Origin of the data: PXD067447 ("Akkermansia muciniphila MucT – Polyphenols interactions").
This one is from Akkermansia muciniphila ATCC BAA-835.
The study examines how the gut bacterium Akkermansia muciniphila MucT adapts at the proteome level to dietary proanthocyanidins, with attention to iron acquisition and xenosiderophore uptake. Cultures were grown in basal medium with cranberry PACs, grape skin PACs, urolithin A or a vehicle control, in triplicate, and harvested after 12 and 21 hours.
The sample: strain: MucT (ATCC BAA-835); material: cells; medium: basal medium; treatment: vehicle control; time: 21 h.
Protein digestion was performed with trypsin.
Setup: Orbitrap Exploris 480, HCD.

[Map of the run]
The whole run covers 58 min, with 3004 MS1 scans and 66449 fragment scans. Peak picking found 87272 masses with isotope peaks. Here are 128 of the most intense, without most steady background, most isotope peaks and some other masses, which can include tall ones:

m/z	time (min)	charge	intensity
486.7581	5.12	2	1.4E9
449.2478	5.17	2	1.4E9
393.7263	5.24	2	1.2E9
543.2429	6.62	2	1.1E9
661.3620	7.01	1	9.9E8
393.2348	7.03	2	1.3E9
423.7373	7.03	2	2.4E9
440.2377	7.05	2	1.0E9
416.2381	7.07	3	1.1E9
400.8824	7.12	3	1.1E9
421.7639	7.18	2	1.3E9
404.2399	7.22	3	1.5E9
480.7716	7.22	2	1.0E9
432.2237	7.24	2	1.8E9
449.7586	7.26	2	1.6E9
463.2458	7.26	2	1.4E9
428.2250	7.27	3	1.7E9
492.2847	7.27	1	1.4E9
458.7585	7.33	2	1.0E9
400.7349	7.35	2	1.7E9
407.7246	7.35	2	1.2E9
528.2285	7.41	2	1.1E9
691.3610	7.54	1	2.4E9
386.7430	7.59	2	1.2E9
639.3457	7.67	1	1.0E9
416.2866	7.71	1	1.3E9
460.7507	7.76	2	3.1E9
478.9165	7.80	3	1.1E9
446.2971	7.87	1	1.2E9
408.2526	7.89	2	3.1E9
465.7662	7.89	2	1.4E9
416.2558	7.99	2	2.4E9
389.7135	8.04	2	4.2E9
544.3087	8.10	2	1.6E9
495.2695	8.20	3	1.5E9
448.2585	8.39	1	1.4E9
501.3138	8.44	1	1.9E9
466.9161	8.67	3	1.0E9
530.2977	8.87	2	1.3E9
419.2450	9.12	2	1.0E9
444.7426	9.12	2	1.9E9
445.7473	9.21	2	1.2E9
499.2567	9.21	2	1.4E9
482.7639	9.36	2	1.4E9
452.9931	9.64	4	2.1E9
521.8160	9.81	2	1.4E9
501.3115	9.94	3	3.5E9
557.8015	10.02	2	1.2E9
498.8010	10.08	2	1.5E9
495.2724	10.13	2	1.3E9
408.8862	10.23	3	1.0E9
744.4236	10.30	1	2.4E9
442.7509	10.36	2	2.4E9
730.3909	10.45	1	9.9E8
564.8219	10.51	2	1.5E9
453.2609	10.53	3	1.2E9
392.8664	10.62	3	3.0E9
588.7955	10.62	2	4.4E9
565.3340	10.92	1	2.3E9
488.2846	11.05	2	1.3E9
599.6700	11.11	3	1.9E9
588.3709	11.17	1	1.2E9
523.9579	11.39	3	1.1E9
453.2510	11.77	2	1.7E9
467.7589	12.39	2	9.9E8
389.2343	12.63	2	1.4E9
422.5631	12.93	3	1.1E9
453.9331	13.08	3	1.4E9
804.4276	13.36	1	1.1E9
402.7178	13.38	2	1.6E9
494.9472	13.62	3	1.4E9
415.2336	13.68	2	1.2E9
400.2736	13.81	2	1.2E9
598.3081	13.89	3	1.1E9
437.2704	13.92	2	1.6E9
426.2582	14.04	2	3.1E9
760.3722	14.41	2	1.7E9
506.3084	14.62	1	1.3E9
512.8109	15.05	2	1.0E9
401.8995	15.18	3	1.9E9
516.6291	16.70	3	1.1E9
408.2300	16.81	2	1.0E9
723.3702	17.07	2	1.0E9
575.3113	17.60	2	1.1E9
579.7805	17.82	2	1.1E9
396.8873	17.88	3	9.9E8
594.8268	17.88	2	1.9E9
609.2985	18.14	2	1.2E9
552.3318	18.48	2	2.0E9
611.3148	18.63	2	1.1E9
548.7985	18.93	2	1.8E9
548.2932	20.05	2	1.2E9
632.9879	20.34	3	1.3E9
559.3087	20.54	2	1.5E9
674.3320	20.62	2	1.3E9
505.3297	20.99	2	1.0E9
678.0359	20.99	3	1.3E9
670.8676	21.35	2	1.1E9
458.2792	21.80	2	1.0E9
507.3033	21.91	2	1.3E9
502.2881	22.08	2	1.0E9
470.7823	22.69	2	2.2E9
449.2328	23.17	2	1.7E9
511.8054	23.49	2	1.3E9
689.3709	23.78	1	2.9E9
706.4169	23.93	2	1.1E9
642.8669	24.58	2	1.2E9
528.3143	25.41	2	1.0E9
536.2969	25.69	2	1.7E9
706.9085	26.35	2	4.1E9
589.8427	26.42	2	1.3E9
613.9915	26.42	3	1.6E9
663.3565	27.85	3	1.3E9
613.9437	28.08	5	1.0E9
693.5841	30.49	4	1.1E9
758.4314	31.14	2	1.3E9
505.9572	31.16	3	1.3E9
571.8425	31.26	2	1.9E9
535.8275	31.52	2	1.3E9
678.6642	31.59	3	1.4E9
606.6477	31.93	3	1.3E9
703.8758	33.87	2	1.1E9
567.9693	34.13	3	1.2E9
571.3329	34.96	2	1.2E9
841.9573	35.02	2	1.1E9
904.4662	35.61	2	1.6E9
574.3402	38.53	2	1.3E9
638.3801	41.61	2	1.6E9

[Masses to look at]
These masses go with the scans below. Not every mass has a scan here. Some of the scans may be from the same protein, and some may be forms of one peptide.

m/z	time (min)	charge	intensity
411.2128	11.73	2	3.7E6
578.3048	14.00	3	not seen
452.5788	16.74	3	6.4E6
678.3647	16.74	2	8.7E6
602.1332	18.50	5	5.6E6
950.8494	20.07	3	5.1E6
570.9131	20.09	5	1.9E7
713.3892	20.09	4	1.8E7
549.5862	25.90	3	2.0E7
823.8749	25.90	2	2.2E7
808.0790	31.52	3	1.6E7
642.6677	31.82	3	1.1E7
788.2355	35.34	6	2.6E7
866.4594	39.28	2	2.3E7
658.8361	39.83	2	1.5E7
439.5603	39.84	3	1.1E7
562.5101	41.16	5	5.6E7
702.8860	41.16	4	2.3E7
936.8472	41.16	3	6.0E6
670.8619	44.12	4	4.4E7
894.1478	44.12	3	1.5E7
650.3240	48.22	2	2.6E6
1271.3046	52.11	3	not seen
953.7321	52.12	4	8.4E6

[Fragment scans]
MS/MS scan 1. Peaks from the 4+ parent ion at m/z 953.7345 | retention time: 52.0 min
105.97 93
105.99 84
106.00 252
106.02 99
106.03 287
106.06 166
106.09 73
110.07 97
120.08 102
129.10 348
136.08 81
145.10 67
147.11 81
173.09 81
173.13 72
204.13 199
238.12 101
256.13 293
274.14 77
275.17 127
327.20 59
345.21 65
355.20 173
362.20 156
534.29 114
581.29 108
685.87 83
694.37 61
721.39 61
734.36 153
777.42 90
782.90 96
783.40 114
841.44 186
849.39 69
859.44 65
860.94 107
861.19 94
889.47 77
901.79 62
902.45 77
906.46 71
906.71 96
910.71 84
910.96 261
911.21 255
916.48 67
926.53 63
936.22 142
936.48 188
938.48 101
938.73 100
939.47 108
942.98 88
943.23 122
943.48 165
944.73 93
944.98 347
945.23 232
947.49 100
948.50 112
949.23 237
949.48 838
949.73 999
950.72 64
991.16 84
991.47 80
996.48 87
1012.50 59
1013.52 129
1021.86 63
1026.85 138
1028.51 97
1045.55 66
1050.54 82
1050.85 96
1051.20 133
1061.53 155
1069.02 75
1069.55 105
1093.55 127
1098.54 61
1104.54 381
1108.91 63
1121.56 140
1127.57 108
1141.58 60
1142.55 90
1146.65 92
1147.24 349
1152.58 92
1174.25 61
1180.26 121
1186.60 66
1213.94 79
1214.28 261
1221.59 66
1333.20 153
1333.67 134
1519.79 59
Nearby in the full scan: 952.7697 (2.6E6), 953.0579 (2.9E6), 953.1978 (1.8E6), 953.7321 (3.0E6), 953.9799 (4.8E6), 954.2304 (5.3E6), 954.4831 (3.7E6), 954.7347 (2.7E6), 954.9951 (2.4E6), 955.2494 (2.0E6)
First choice: ATTVKEVLNREEASFNETLDRGLELFDAETASAGK, 0.99
Assignments: y1 147.11, y2 204.13, y3 275.17, y4 362.20, y6 534.29, y8 734.36, y9 849.39, y15++ 782.90, y18++ 947.49, y20++ 1069.02, y21++ 1142.55, y23++ 1221.59, y28+++ 1028.51, y29+++ 1061.53, y30+++ 1104.54, y31+++ 1147.24, y32+++ 1180.26, y33+++ 1213.94, y33++++ 910.71, b2 173.09, b3 274.14, b12++ 685.87, b13++ 721.39, b24+++ 901.79, b27+++ 1026.85, b28+++ 1050.54, b29+++ 1093.55, y1-H2O 129.10, y13-H2O 1333.67, y18-H2O++ 938.48, b3-H2O 256.13, b4-H2O 355.20, a2 145.10, prec-H2O++++ 949.23, prec-NH3++++ 949.48, int. VLN 327.20, imm(F) 120.08, y15++ iso1 783.40, y33++++ iso1 910.96, y33++++ iso2 911.21, prec-NH3++++ iso1 949.73, y33+++ iso1 1214.28

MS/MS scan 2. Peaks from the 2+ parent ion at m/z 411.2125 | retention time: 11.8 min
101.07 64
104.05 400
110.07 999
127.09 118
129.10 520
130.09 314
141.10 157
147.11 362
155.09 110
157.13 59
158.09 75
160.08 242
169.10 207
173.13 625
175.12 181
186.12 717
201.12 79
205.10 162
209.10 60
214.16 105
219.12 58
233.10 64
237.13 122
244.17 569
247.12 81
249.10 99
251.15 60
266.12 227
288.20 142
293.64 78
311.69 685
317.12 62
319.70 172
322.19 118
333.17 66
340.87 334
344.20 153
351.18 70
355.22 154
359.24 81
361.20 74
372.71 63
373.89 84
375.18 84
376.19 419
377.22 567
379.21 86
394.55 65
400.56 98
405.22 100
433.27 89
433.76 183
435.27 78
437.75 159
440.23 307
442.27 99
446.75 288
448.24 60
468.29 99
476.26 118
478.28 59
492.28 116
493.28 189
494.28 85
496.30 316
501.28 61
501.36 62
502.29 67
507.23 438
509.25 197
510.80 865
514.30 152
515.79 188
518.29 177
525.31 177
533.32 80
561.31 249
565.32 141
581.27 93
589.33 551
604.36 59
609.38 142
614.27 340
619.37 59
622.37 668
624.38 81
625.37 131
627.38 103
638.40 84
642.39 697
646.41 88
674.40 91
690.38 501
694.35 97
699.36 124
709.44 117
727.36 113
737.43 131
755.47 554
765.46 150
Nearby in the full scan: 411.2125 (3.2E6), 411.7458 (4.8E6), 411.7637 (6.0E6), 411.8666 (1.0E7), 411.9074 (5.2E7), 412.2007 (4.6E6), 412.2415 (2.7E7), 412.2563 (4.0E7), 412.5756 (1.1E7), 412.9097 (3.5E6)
First choice: MTATEIR, 0.90
Assignments: y1 175.12, y2 288.20, y4 518.29, y5 589.33, y6 690.38, b2 233.10, y1-NH3 158.09, a2 205.10, imm(M) 104.05

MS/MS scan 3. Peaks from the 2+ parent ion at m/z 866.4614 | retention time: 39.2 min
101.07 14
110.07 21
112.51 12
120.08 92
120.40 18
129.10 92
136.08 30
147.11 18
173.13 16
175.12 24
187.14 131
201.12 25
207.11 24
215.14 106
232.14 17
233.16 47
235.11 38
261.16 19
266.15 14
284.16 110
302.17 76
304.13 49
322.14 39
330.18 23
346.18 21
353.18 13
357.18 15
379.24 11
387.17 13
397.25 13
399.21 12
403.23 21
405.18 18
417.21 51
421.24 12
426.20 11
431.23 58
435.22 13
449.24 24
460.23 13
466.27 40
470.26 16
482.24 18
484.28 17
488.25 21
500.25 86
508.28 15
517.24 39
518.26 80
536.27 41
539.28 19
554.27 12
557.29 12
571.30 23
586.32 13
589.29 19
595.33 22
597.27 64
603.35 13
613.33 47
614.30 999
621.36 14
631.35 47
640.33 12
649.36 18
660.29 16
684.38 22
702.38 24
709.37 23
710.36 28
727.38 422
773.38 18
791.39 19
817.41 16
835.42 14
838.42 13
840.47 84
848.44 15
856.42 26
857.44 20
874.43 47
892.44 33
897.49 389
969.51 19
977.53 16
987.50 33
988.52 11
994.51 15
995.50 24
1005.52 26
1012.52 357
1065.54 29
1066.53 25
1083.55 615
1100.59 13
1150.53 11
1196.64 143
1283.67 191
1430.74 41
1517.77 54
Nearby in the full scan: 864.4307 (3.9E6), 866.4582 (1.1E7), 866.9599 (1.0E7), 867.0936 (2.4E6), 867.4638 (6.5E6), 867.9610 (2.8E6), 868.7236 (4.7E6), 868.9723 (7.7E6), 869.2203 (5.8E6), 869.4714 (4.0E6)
First choice: TLSFSIADGILPGNNGR, 0.90
Assignments: y1 175.12, y2 232.14, y3 346.18, y5 517.24, y6 614.30, y7 727.38, y8 840.47, y9 897.49, y10 1012.52, y11 1083.55, y12 1196.64, y13 1283.67, y14 1430.74, y15 1517.77, b2 215.14, b3 302.17, b4 449.24, b5 536.27, b6 649.36, b8 835.42, b9 892.44, b10 1005.52, y6-NH3 597.27, y7-NH3 710.36, y10-H2O 994.51, y10-NH3 995.50, y11-H2O 1065.54, y11-NH3 1066.53, b3-H2O 284.16, b4-H2O 431.23, b5-H2O 518.26, b6-H2O 631.35, b7-H2O 702.38, b8-H2O 817.41, b9-H2O 874.43, b11-H2O 1100.59, a2 187.14, a4 421.24, a5 508.28, a6 621.36, a10 977.53, int. LS-CO 173.13, int. LS 201.12, int. SF-CO 207.11, int. SF 235.11, int. SFS-H2O 304.13, int. SFS 322.14, int. IADG 357.18, int. LSFS 435.22, imm(F) 120.08

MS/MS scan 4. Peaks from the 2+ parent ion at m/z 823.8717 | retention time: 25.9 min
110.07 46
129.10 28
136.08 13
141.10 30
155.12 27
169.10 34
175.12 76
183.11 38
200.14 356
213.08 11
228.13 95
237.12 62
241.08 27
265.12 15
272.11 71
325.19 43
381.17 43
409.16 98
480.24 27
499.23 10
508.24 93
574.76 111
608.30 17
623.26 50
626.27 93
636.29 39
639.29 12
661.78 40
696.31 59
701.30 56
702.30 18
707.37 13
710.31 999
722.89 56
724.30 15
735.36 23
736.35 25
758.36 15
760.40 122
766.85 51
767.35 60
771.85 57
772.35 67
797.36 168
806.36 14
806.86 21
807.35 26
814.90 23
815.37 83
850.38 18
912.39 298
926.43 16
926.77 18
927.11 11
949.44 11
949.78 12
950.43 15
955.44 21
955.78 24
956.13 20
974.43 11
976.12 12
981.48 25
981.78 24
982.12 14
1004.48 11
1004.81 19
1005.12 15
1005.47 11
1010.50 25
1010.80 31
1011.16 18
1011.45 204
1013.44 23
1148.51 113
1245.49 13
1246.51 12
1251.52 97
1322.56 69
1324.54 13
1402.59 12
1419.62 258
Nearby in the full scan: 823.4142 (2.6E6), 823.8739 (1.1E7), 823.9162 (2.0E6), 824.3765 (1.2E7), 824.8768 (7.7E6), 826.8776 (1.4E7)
First choice: NLPACHVDTGMGFER, 0.99
Assignments: y1 175.12, y5 639.29, y6 696.31, y7 797.36, y8 912.39, y9 1011.45, y10 1148.51, y10++ 574.76, y11 1251.52, y11++ 626.27, y12 1322.56, y12++ 661.78, y13 1419.62, y13++ 710.31, y14++ 766.85, b2 228.13, b3 325.19, b5 499.23, b6 636.29, b7 735.36, b8 850.38, y13-NH3 1402.59, y13-H2O++ 701.30, a2 200.14, a6 608.30, a7 707.37, int. PA-CO 141.10, int. PA 169.10, int. CH-CO 213.08, int. CH 241.08, int. PAC 272.11, int. PACH 409.16, int. PACHVD 623.26, imm(H) 110.07, y14++ iso1 767.35

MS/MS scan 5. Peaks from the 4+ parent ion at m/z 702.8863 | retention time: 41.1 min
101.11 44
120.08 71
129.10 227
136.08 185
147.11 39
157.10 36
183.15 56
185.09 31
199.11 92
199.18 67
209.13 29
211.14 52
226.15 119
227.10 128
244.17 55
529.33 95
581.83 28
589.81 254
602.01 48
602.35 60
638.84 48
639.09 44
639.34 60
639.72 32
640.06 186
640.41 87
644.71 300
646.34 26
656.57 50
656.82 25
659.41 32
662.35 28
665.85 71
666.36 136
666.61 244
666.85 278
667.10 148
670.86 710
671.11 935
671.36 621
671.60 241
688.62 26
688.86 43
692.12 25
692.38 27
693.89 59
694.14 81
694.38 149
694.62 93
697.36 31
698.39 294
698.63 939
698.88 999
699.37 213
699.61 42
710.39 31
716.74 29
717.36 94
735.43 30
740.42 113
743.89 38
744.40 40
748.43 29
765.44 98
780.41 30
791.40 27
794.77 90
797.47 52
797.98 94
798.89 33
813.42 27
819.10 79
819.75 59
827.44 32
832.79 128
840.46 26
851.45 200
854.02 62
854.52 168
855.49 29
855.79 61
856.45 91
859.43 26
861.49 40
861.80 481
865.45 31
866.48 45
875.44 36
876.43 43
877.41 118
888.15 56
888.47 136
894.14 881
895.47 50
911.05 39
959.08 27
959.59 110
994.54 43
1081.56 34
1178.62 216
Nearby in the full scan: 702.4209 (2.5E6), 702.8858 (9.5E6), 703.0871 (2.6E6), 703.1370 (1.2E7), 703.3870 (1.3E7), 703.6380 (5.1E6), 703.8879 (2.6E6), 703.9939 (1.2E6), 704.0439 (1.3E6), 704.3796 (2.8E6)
First choice: KPSNYATDVFRPLFDRLEVLSGRK, 0.99
Assignments: y1 147.11, y6 659.41, y9++ 529.33, y13++ 765.44, y16+++ 644.71, y18+++ 716.74, y19+++ 740.42, y20+++ 794.77, y21+++ 832.79, y22+++ 861.80, y23+++ 894.14, y23++++ 670.86, b2 226.15, b3++ 157.10, b8 877.41, b12++ 688.86, b15++ 876.43, b18+++ 717.36, b23+++ 888.15, y1-H2O 129.10, b2-NH3 209.13, a1 101.11, prec-H2O++++ 698.39, prec-NH3++++ 698.63, imm(F) 120.08, imm(Y) 136.08, y23++++ iso1 671.11, y23++++ iso2 671.36, y23++++ iso3 671.60, prec-NH3++++ iso1 698.88

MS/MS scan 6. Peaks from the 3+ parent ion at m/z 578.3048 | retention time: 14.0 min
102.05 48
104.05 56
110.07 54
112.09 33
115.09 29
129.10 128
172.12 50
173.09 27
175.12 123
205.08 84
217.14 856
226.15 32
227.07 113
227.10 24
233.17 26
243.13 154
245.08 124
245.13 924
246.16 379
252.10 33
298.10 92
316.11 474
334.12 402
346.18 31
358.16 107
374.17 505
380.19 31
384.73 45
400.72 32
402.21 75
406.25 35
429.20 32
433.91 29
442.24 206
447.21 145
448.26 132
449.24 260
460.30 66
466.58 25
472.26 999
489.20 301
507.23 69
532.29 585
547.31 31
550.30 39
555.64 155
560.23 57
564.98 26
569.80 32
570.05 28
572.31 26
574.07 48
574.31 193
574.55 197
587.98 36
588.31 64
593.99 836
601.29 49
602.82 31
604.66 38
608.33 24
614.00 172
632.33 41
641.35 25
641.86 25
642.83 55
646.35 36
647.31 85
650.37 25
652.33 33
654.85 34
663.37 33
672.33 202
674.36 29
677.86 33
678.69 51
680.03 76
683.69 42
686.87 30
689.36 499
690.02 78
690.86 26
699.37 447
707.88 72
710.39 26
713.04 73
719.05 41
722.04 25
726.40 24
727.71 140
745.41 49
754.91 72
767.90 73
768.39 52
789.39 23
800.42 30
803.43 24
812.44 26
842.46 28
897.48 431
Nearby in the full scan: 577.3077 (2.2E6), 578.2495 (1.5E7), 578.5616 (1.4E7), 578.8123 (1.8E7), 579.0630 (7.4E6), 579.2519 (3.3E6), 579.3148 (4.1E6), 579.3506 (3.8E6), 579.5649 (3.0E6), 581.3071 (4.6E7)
First choice: unassigned

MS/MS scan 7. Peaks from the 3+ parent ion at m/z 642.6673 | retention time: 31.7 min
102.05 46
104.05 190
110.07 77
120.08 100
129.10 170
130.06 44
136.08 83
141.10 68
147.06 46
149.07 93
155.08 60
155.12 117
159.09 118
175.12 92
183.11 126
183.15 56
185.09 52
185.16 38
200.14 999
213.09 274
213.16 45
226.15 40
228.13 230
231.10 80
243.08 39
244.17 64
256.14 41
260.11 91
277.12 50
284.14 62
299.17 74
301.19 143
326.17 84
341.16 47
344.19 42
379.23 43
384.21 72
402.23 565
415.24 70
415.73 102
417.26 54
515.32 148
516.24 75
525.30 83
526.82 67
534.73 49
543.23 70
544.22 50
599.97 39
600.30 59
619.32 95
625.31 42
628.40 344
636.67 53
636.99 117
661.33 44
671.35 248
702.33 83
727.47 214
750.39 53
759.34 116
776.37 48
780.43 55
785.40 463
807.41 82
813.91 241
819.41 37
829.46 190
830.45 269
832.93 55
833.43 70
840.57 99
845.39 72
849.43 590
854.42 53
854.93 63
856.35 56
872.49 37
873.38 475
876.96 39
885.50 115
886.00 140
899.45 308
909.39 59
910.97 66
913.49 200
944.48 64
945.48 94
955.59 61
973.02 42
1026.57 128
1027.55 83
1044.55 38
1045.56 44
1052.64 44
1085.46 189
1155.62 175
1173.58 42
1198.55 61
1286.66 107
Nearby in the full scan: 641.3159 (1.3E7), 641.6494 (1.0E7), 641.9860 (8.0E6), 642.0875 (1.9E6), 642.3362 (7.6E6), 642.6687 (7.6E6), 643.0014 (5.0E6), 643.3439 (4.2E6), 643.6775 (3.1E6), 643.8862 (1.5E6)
First choice: KPSNYATDVFRPLFDR, 0.90
Assignments: y1 175.12, y6++ 402.23, y8++ 525.30, y12++ 750.39, y13++ 807.41, y15++ 899.45, y15+++ 599.97, b2 226.15, b6 661.33, prec-H2O+++ 636.67, prec-NH3+++ 636.99, imm(F) 120.08, imm(Y) 136.08
Likely co-fragmented peptide: MQTELFEVDPLSDNRK [z=3] - b2 260.11, y3 417.26, y5 619.32, y7 829.46, y8 944.48

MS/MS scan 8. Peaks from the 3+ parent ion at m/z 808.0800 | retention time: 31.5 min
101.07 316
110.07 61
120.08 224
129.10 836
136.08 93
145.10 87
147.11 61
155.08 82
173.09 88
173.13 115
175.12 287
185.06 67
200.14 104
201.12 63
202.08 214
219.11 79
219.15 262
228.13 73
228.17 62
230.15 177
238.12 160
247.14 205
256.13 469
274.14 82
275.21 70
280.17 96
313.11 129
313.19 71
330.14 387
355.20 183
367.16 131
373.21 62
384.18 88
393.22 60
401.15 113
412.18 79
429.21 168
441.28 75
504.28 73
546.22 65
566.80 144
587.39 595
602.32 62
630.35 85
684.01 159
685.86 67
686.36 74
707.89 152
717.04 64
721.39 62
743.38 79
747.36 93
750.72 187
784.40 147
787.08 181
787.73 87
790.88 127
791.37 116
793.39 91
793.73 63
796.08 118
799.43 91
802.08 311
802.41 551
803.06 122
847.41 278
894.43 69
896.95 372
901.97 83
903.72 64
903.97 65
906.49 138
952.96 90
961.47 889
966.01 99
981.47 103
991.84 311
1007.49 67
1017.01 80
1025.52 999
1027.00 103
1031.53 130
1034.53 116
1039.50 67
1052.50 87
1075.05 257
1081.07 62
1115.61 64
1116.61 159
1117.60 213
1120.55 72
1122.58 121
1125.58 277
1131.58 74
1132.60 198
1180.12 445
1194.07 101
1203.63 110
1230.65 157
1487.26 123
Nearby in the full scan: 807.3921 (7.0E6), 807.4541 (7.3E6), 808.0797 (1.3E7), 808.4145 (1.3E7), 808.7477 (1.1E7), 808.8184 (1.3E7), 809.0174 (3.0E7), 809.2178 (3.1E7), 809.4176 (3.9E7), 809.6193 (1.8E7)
Against scan 1, this peptide measures about 1389.69 Da lighter. Recurring here: that scan's b2, b3, b12++ and b13++. Moved by the same mass, divided by the ion's charge: scan 1's y32+++ to 717.04 (y18+++ here), y33+++ to 750.72 (y19+++ here).
First choice: ATTVKEVLNREEASFNETLDR, 0.99
Assignments: y1 175.12, y4 504.28, y6 747.36, y7 894.43, y8 981.47, y9 1052.50, y13++ 790.88, y14++ 847.41, y15++ 896.95, y16++ 961.47, y17++ 1025.52, y18++ 1075.05, y18+++ 717.04, y19++ 1125.58, y19+++ 750.72, y20+++ 784.40, b2 173.09, b3 274.14, b4 373.21, b6 630.35, b12++ 685.86, b13++ 721.39, y16-NH3++ 952.96, y17-NH3++ 1017.01, b2-H2O 155.08, b3-H2O 256.13, b4-H2O 355.20, a2 145.10, prec-H2O+++ 802.08, prec-NH3+++ 802.41, imm(F) 120.08, b12++ iso1 686.36

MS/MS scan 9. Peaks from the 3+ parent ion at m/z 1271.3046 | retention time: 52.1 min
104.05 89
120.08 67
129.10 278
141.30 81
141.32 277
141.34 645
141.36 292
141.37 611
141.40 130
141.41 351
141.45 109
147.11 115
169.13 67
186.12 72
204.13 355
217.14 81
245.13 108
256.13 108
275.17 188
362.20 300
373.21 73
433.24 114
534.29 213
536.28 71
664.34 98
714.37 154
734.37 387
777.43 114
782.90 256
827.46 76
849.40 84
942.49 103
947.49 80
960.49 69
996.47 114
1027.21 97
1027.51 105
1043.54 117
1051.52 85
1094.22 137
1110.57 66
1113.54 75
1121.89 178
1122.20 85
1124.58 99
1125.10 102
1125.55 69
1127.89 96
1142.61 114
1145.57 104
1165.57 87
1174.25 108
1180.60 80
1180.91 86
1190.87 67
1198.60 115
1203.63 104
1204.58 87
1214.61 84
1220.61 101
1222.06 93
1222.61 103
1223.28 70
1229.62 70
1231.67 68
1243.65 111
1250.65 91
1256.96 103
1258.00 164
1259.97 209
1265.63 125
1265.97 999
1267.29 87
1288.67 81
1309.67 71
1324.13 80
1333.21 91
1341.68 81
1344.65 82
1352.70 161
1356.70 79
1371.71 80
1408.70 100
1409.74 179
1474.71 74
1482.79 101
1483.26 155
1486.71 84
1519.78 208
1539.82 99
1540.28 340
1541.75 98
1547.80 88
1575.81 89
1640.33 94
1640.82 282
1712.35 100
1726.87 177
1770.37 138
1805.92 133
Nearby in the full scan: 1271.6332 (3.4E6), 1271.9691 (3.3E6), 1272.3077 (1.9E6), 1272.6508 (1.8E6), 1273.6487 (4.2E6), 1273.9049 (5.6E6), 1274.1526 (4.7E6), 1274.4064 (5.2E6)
Same neutral mass as scan 1, in a different charge state and at about the same time. Recurring here: that scan's y2, y3, y4, y6, y8, y9, y15++ and y18++.
First choice: ATTVKEVLNREEASFNETLDRGLELFDAETASAGK, 0.90
Assignments: y1 147.11, y2 204.13, y3 275.17, y4 362.20, y5 433.24, y6 534.29, y8 734.37, y9 849.40, y10 996.47, y14 1408.70, y15++ 782.90, y18++ 947.49, b4 373.21, b20++ 1124.58, y1-H2O 129.10, y2-H2O 186.12, y15-NH3 1547.80, b3-H2O 256.13, b12-H2O 1352.70, b22-NH3++ 1222.61, prec-NH3+++ 1265.63, imm(F) 120.08

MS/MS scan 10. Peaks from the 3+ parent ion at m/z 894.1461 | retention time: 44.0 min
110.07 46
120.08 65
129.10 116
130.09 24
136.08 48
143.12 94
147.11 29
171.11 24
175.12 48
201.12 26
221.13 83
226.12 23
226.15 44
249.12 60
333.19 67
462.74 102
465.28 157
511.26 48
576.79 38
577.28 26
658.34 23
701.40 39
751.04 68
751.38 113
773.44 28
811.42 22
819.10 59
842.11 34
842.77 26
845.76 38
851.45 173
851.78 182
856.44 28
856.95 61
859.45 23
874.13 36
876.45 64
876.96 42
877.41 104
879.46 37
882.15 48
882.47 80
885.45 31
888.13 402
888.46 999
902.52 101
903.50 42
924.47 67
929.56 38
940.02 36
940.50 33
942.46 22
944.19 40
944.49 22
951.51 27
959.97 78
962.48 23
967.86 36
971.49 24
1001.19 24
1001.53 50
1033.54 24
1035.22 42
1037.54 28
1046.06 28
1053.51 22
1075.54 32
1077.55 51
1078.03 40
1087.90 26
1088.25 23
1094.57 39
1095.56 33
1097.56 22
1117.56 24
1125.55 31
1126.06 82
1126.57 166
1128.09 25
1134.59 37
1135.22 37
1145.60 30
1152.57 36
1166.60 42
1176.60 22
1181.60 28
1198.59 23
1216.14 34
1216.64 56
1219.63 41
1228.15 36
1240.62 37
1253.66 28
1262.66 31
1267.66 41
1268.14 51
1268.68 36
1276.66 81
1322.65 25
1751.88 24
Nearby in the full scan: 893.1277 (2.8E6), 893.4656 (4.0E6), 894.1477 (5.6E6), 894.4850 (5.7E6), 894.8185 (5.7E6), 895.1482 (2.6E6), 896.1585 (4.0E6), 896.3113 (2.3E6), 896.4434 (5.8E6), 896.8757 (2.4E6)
Relative to scan 5, the neutral mass is about 128.10 Da lighter. Recurring here: that scan's b2 and b8. Moved by the same mass, divided by the ion's charge: scan 5's y9++ to 465.28 (y8++ here), y13++ to 701.40 (y12++ here), y22+++ to 819.10 (y21+++ here).
First choice: KPSNYATDVFRPLFDRLEVLSGR, 0.90
Assignments: y1 175.12, y8 929.56, y8++ 465.28, y12++ 701.40, y15++ 902.52, y18++ 1046.06, y21++ 1228.15, y21+++ 819.10, y22++ 1276.66, b2 226.15, b8 877.41, b15 1751.88, b15++ 876.45, b18++ 1075.54, b22++ 1253.66, y16-NH3++ 951.51, y17-H2O++ 1001.53, y18-NH3++ 1037.54, y21-NH3++ 1219.63, y22-H2O++ 1267.66, y22-NH3++ 1268.14, b21-H2O++ 1216.14, b21-NH3++ 1216.64, prec-H2O+++ 888.13, prec-NH3+++ 888.46, int. LS 201.12, imm(F) 120.08, imm(Y) 136.08

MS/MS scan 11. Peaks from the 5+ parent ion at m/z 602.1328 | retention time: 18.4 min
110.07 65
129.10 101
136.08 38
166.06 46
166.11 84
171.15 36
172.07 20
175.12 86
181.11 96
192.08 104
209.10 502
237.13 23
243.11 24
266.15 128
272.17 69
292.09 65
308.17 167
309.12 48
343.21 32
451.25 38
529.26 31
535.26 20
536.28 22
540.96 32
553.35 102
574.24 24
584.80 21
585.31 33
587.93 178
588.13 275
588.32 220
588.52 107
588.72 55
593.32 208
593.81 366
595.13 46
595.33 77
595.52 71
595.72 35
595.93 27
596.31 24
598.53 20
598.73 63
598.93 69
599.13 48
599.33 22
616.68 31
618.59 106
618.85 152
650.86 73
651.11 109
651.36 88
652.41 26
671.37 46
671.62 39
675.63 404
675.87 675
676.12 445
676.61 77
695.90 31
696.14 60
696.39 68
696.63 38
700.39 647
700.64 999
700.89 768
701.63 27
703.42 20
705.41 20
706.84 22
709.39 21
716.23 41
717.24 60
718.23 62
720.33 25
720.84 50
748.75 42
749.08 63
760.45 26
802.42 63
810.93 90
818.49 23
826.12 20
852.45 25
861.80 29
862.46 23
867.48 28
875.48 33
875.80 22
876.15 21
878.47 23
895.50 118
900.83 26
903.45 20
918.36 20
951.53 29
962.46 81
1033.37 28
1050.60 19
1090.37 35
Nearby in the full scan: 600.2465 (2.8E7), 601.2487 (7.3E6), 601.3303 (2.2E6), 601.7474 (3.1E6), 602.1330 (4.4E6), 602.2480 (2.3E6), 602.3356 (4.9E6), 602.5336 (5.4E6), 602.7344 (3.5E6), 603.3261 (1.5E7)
First choice: AHVVEARPGLEVKPGDRVHLSIDAERR, 0.90
Assignments: y1 175.12, y2++ 166.11, y4++ 266.15, y11+++ 451.25, y14++ 810.93, y14+++ 540.96, y16+++ 616.68, y20+++ 748.75, y23+++ 867.48, y26^5 587.93, b2 209.10, b3 308.17, b5 536.28, b23+++ 826.12, y14-NH3++ 802.42, a2 181.11, prec-H2O^5 598.53, prec-NH3^5 598.73, imm(H) 110.07, y26^5 iso1 588.13, y26^5 iso2 588.32, y26^5 iso3 588.52, prec-NH3^5 iso1 598.93, prec-NH3^5 iso2 599.13, prec-NH3^5 iso3 599.33

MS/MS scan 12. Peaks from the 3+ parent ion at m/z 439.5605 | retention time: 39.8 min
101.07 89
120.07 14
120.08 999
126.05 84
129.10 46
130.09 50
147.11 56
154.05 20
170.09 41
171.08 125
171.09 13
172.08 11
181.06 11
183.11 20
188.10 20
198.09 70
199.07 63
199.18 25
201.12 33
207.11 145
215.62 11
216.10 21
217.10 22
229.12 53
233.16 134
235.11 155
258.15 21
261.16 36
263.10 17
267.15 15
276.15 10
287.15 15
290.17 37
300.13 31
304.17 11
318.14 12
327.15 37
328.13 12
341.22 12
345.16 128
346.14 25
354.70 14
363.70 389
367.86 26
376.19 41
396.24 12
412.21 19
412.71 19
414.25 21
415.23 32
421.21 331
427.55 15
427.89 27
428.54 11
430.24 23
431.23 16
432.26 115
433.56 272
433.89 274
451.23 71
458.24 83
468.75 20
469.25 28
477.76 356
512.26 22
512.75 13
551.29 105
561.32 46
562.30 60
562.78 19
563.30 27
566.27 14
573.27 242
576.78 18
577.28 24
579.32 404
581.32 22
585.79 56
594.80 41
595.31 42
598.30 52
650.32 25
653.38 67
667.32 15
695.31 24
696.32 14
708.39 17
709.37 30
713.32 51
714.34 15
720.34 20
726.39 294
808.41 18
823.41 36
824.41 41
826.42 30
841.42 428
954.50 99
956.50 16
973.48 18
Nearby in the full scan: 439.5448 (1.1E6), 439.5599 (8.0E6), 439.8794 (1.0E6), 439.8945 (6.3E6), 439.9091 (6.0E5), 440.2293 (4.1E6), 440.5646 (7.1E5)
First choice: QSFLDFFREK, 0.99
Assignments: y1 147.11, y2 276.15, y3 432.26, y4 579.32, y4++ 290.17, y5 726.39, y5++ 363.70, y6 841.42, y6++ 421.21, y7 954.50, y7++ 477.76, y8++ 551.29, y8+++ 367.86, y9++ 594.80, b2 216.10, b9++ 585.79, y1-H2O 129.10, y1-NH3 130.09, y2-H2O 258.15, y3-H2O 414.25, y3-NH3 415.23, y4-H2O 561.32, y4-NH3 562.30, y5-H2O 708.39, y5-NH3 709.37, y5-H2O++ 354.70, y6-H2O 823.41, y6-H2O++ 412.21, y7-H2O++ 468.75, b2-H2O 198.09, b2-NH3 199.07, b3-H2O 345.16, b4-H2O 458.24, b5-H2O 573.27, b6-H2O 720.34, b8-H2O++ 512.26, b8-NH3++ 512.75, b9-H2O++ 576.78, a1 101.07, a2 188.10, prec-H2O+++ 433.56, prec-NH3+++ 433.89, int. LD-CO 201.12, int. SF-CO 207.11, int. SF-H2O 217.10, int. LD 229.12, int. FL-CO 233.16, int. SF 235.11, int. FL 261.16, int. DF 263.10, int. FLD 376.19, int. DFFR 566.27, imm(F) 120.08, y6-H2O++ iso1 412.71, b9-H2O++ iso1 577.28, y9++ iso1 595.31

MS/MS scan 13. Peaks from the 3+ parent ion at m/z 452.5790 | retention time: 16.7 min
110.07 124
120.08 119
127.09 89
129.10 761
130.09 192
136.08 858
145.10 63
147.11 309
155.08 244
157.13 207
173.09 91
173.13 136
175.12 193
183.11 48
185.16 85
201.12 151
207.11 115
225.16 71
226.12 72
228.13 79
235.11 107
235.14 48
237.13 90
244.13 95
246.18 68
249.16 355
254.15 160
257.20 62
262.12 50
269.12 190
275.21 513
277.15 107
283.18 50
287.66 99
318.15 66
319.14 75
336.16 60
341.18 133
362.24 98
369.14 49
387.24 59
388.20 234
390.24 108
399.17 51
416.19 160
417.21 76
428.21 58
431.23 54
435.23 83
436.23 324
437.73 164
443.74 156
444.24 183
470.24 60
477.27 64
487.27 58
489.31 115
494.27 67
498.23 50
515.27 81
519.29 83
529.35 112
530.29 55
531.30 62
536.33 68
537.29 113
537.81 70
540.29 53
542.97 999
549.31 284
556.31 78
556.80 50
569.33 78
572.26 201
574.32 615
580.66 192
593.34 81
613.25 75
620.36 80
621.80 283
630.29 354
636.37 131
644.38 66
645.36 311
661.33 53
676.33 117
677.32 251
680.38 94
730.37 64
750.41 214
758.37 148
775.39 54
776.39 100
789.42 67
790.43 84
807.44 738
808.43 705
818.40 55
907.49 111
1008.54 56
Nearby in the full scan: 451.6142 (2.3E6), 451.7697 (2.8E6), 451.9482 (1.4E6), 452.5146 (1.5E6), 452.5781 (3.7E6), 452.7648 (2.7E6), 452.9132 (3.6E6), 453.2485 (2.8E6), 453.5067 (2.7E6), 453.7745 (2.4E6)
First choice: LYATVYAPDKSK, 0.98
Assignments: y1 147.11, y3 362.24, y4 477.27, y5 574.32, y5++ 287.66, y6 645.36, y7 808.43, y8 907.49, y9 1008.54, y10++ 540.29, b2 277.15, y1-H2O 129.10, y1-NH3 130.09, y5-H2O 556.31, b4-H2O 431.23, b5-H2O 530.29, a2 249.16, int. YAT-H2O 318.15, int. YAT 336.16, int. PDK 341.18, int. PDKS 428.21, int. YATV 435.23, imm(Y) 136.08

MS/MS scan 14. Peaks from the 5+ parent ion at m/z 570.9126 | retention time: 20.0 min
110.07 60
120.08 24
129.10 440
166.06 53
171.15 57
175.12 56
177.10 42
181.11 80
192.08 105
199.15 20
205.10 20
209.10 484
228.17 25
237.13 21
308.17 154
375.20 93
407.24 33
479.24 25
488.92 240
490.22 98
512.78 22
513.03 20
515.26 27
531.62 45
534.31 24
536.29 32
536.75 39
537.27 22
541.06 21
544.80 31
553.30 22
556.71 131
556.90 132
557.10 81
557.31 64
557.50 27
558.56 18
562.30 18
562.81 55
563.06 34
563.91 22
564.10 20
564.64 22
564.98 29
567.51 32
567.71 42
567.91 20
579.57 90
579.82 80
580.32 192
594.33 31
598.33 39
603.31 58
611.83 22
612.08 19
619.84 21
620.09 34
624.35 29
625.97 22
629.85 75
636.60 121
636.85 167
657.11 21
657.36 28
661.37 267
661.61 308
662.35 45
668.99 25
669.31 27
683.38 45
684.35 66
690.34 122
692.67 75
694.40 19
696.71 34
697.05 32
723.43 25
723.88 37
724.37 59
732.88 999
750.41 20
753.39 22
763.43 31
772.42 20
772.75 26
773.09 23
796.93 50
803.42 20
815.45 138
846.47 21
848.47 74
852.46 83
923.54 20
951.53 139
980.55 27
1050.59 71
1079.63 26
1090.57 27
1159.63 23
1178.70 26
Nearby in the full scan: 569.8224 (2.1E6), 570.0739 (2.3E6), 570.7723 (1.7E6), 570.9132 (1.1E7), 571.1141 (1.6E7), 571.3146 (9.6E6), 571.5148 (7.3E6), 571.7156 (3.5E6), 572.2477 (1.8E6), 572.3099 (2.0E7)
Compared with scan 11, the neutral mass is about 156.10 Da lighter. Recurring here: scan 11's b2, b3, b5 and y1. Shifted by that mass, divided by the ion's charge: that scan's y14++ to 732.88 (y13++ here), y14+++ to 488.92 (y13+++ here), y16+++ to 564.64 (y15+++ here), y20+++ to 696.71 (y19+++ here), y23+++ to 815.45 (y22+++ here).
First choice: AHVVEARPGLEVKPGDRVHLSIDAER, 0.99
Assignments: y1 175.12, y3 375.20, y4 490.22, y5 603.31, y6 690.34, y7 803.42, y10++ 598.33, y12++ 684.35, y13++ 732.88, y13+++ 488.92, y14++ 796.93, y14+++ 531.62, y15++ 846.47, y15+++ 564.64, y19+++ 696.71, y21+++ 772.42, y22+++ 815.45, y23+++ 848.47, y25^5 556.71, b2 209.10, b3 308.17, b4 407.24, b5 536.29, b7 763.43, b11 1159.63, b11++ 580.32, b12++ 629.85, b19+++ 683.38, y13-H2O++ 723.88, y13-NH3++ 724.37, a2 181.11, prec-NH3^5 567.51, int. VV-CO 171.15, int. VV 199.15, int. VK 228.17, int. HV 237.13, imm(H) 110.07, y25^5 iso1 556.90, y25^5 iso2 557.10, y25^5 iso3 557.31, y15+++ iso1 564.98

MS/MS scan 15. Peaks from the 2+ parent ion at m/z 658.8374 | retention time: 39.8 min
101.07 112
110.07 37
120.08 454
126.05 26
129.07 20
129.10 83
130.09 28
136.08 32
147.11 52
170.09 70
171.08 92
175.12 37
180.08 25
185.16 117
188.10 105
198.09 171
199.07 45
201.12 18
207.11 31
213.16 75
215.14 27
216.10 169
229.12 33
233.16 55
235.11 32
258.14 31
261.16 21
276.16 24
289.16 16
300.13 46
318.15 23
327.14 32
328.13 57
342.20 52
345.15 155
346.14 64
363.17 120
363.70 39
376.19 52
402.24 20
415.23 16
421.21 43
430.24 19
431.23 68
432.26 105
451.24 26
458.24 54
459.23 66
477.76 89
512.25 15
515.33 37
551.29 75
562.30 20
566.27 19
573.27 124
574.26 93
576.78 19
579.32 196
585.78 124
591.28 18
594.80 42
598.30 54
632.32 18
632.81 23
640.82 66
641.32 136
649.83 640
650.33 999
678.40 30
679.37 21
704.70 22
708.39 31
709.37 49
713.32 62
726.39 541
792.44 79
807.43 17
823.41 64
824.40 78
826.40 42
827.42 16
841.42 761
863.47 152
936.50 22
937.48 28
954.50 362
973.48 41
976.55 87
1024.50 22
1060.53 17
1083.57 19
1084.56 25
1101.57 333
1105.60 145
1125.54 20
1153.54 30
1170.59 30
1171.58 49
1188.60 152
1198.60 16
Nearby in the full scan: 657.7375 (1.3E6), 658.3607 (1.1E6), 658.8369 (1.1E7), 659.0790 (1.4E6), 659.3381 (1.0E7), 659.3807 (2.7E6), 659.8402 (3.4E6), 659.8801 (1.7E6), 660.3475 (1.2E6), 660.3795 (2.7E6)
Same neutral mass as scan 12, at another charge and at about the same time. The peaks in common include scan 12's y5, y5++, y6, y6++, y7, y7++, y8++ and y9++.
First choice: QSFLDFFREK, 0.99
Assignments: y1 147.11, y2 276.16, y3 432.26, y4 579.32, y5 726.39, y5++ 363.70, y6 841.42, y6++ 421.21, y7 954.50, y7++ 477.76, y8 1101.57, y8++ 551.29, y9 1188.60, y9++ 594.80, b2 216.10, b3 363.17, b5 591.28, b9++ 585.78, y1-H2O 129.10, y1-NH3 130.09, y2-H2O 258.14, y3-NH3 415.23, y4-NH3 562.30, y5-H2O 708.39, y5-NH3 709.37, y6-H2O 823.41, y6-NH3 824.40, y7-H2O 936.50, y7-NH3 937.48, y8-H2O 1083.57, y9-H2O 1170.59, y9-NH3 1171.58, b2-H2O 198.09, b2-NH3 199.07, b3-H2O 345.15, b3-NH3 346.14, b4-H2O 458.24, b4-NH3 459.23, b5-H2O 573.27, b5-NH3 574.26, b8-NH3 1024.50, b9-NH3 1153.54, b9-H2O++ 576.78, a1 101.07, a2 188.10, prec-H2O++ 649.83, prec-NH3++ 650.33, int. LD-CO 201.12, int. SF-CO 207.11, int. LD 229.12, int. FL-CO 233.16, int. SF 235.11, int. FL 261.16, int. FLD 376.19, int. DFFR 566.27, imm(F) 120.08

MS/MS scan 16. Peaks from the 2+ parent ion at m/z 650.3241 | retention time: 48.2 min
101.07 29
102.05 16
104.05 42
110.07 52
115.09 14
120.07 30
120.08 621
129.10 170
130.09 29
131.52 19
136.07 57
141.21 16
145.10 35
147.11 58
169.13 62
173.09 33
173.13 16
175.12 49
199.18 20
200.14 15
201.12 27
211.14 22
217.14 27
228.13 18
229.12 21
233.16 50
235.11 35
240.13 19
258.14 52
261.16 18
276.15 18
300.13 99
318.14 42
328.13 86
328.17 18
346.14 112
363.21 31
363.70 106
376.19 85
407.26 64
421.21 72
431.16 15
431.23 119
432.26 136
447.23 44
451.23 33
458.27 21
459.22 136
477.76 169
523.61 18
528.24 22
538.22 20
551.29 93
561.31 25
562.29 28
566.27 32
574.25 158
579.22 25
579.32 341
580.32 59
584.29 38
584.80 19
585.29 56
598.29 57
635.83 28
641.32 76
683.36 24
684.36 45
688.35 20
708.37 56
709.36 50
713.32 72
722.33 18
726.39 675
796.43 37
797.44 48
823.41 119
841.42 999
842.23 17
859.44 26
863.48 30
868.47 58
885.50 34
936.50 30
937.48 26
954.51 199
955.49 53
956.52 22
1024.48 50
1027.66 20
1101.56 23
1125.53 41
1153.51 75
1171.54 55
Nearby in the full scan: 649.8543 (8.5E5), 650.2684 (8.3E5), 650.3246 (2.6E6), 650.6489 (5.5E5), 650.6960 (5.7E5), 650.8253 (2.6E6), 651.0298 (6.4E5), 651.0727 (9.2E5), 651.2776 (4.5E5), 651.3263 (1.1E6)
Compared with scan 12, the neutral mass is about 17.03 Da lighter. Shared peaks include that scan's y4, y5, y5++, y6, y6++, y7, y7++ and y8++.
First choice: [Gln->pyro-Glu]-QSFLDFFREK, 0.99
Assignments: y1 147.11, y2 276.15, y3 432.26, y4 579.32, y5 726.39, y5++ 363.70, y6 841.42, y6++ 421.21, y7 954.51, y7++ 477.76, y8 1101.56, y8++ 551.29, b3 346.14, b4 459.22, b5 574.25, b8 1024.48, y1-H2O 129.10, y1-NH3 130.09, y2-H2O 258.14, y4-H2O 561.31, y4-NH3 562.29, y5-NH3 709.36, y6-H2O 823.41, y7-H2O 936.50, y7-NH3 937.48, b3-H2O 328.13, a3 318.14, a4 431.23, prec-H2O++ 641.32, int. LD-CO 201.12, int. LD 229.12, int. FL-CO 233.16, int. SF 235.11, int. FL 261.16, int. FLD 376.19, int. DFFR 566.27, imm(Q) 101.07, imm(E) 102.05, imm(F) 120.08

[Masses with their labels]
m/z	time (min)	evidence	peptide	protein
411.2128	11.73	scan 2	MTATEIR	alaS
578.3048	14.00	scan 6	unknown	-
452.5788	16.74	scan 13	LYATVYAPDKSK	alaS
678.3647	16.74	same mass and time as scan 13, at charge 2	LYATVYAPDKSK	alaS
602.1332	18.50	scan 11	AHVVEARPGLEVKPGDRVHLSIDAERR	alaS
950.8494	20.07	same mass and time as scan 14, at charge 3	AHVVEARPGLEVKPGDRVHLSIDAER	alaS
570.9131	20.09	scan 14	AHVVEARPGLEVKPGDRVHLSIDAER	alaS
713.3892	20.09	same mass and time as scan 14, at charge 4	AHVVEARPGLEVKPGDRVHLSIDAER	alaS
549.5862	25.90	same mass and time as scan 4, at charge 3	NLPACHVDTGMGFER	alaS
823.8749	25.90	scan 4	NLPACHVDTGMGFER	alaS
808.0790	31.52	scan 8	ATTVKEVLNREEASFNETLDR	alaS
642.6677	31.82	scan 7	KPSNYATDVFRPLFDR	alaS
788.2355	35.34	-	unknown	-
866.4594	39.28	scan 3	TLSFSIADGILPGNNGR	alaS
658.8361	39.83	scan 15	QSFLDFFREK	alaS
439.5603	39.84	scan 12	QSFLDFFREK	alaS
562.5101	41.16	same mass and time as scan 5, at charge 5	KPSNYATDVFRPLFDRLEVLSGRK	alaS
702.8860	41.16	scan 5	KPSNYATDVFRPLFDRLEVLSGRK	alaS
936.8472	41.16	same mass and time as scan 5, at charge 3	KPSNYATDVFRPLFDRLEVLSGRK	alaS
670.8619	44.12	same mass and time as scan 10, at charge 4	KPSNYATDVFRPLFDRLEVLSGR	alaS
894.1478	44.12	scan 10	KPSNYATDVFRPLFDRLEVLSGR	alaS
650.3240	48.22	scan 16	[Gln->pyro-Glu]-QSFLDFFREK	alaS
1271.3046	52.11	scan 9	ATTVKEVLNREEASFNETLDRGLELFDAETASAGK	alaS
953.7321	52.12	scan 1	ATTVKEVLNREEASFNETLDRGLELFDAETASAGK	alaS

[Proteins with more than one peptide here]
- Scans 1, 2, 3, 4, 5, 7, 8, 9, 10, 11, 12, 13, 14, 15 and 16: 12 peptides of Alanine--tRNA ligase (alaS, B2UKT4). These scans cover residues 2-18, 126-137, 233-247, 264-287, 322-338, 385-419 and 553-579 of its 942 residues.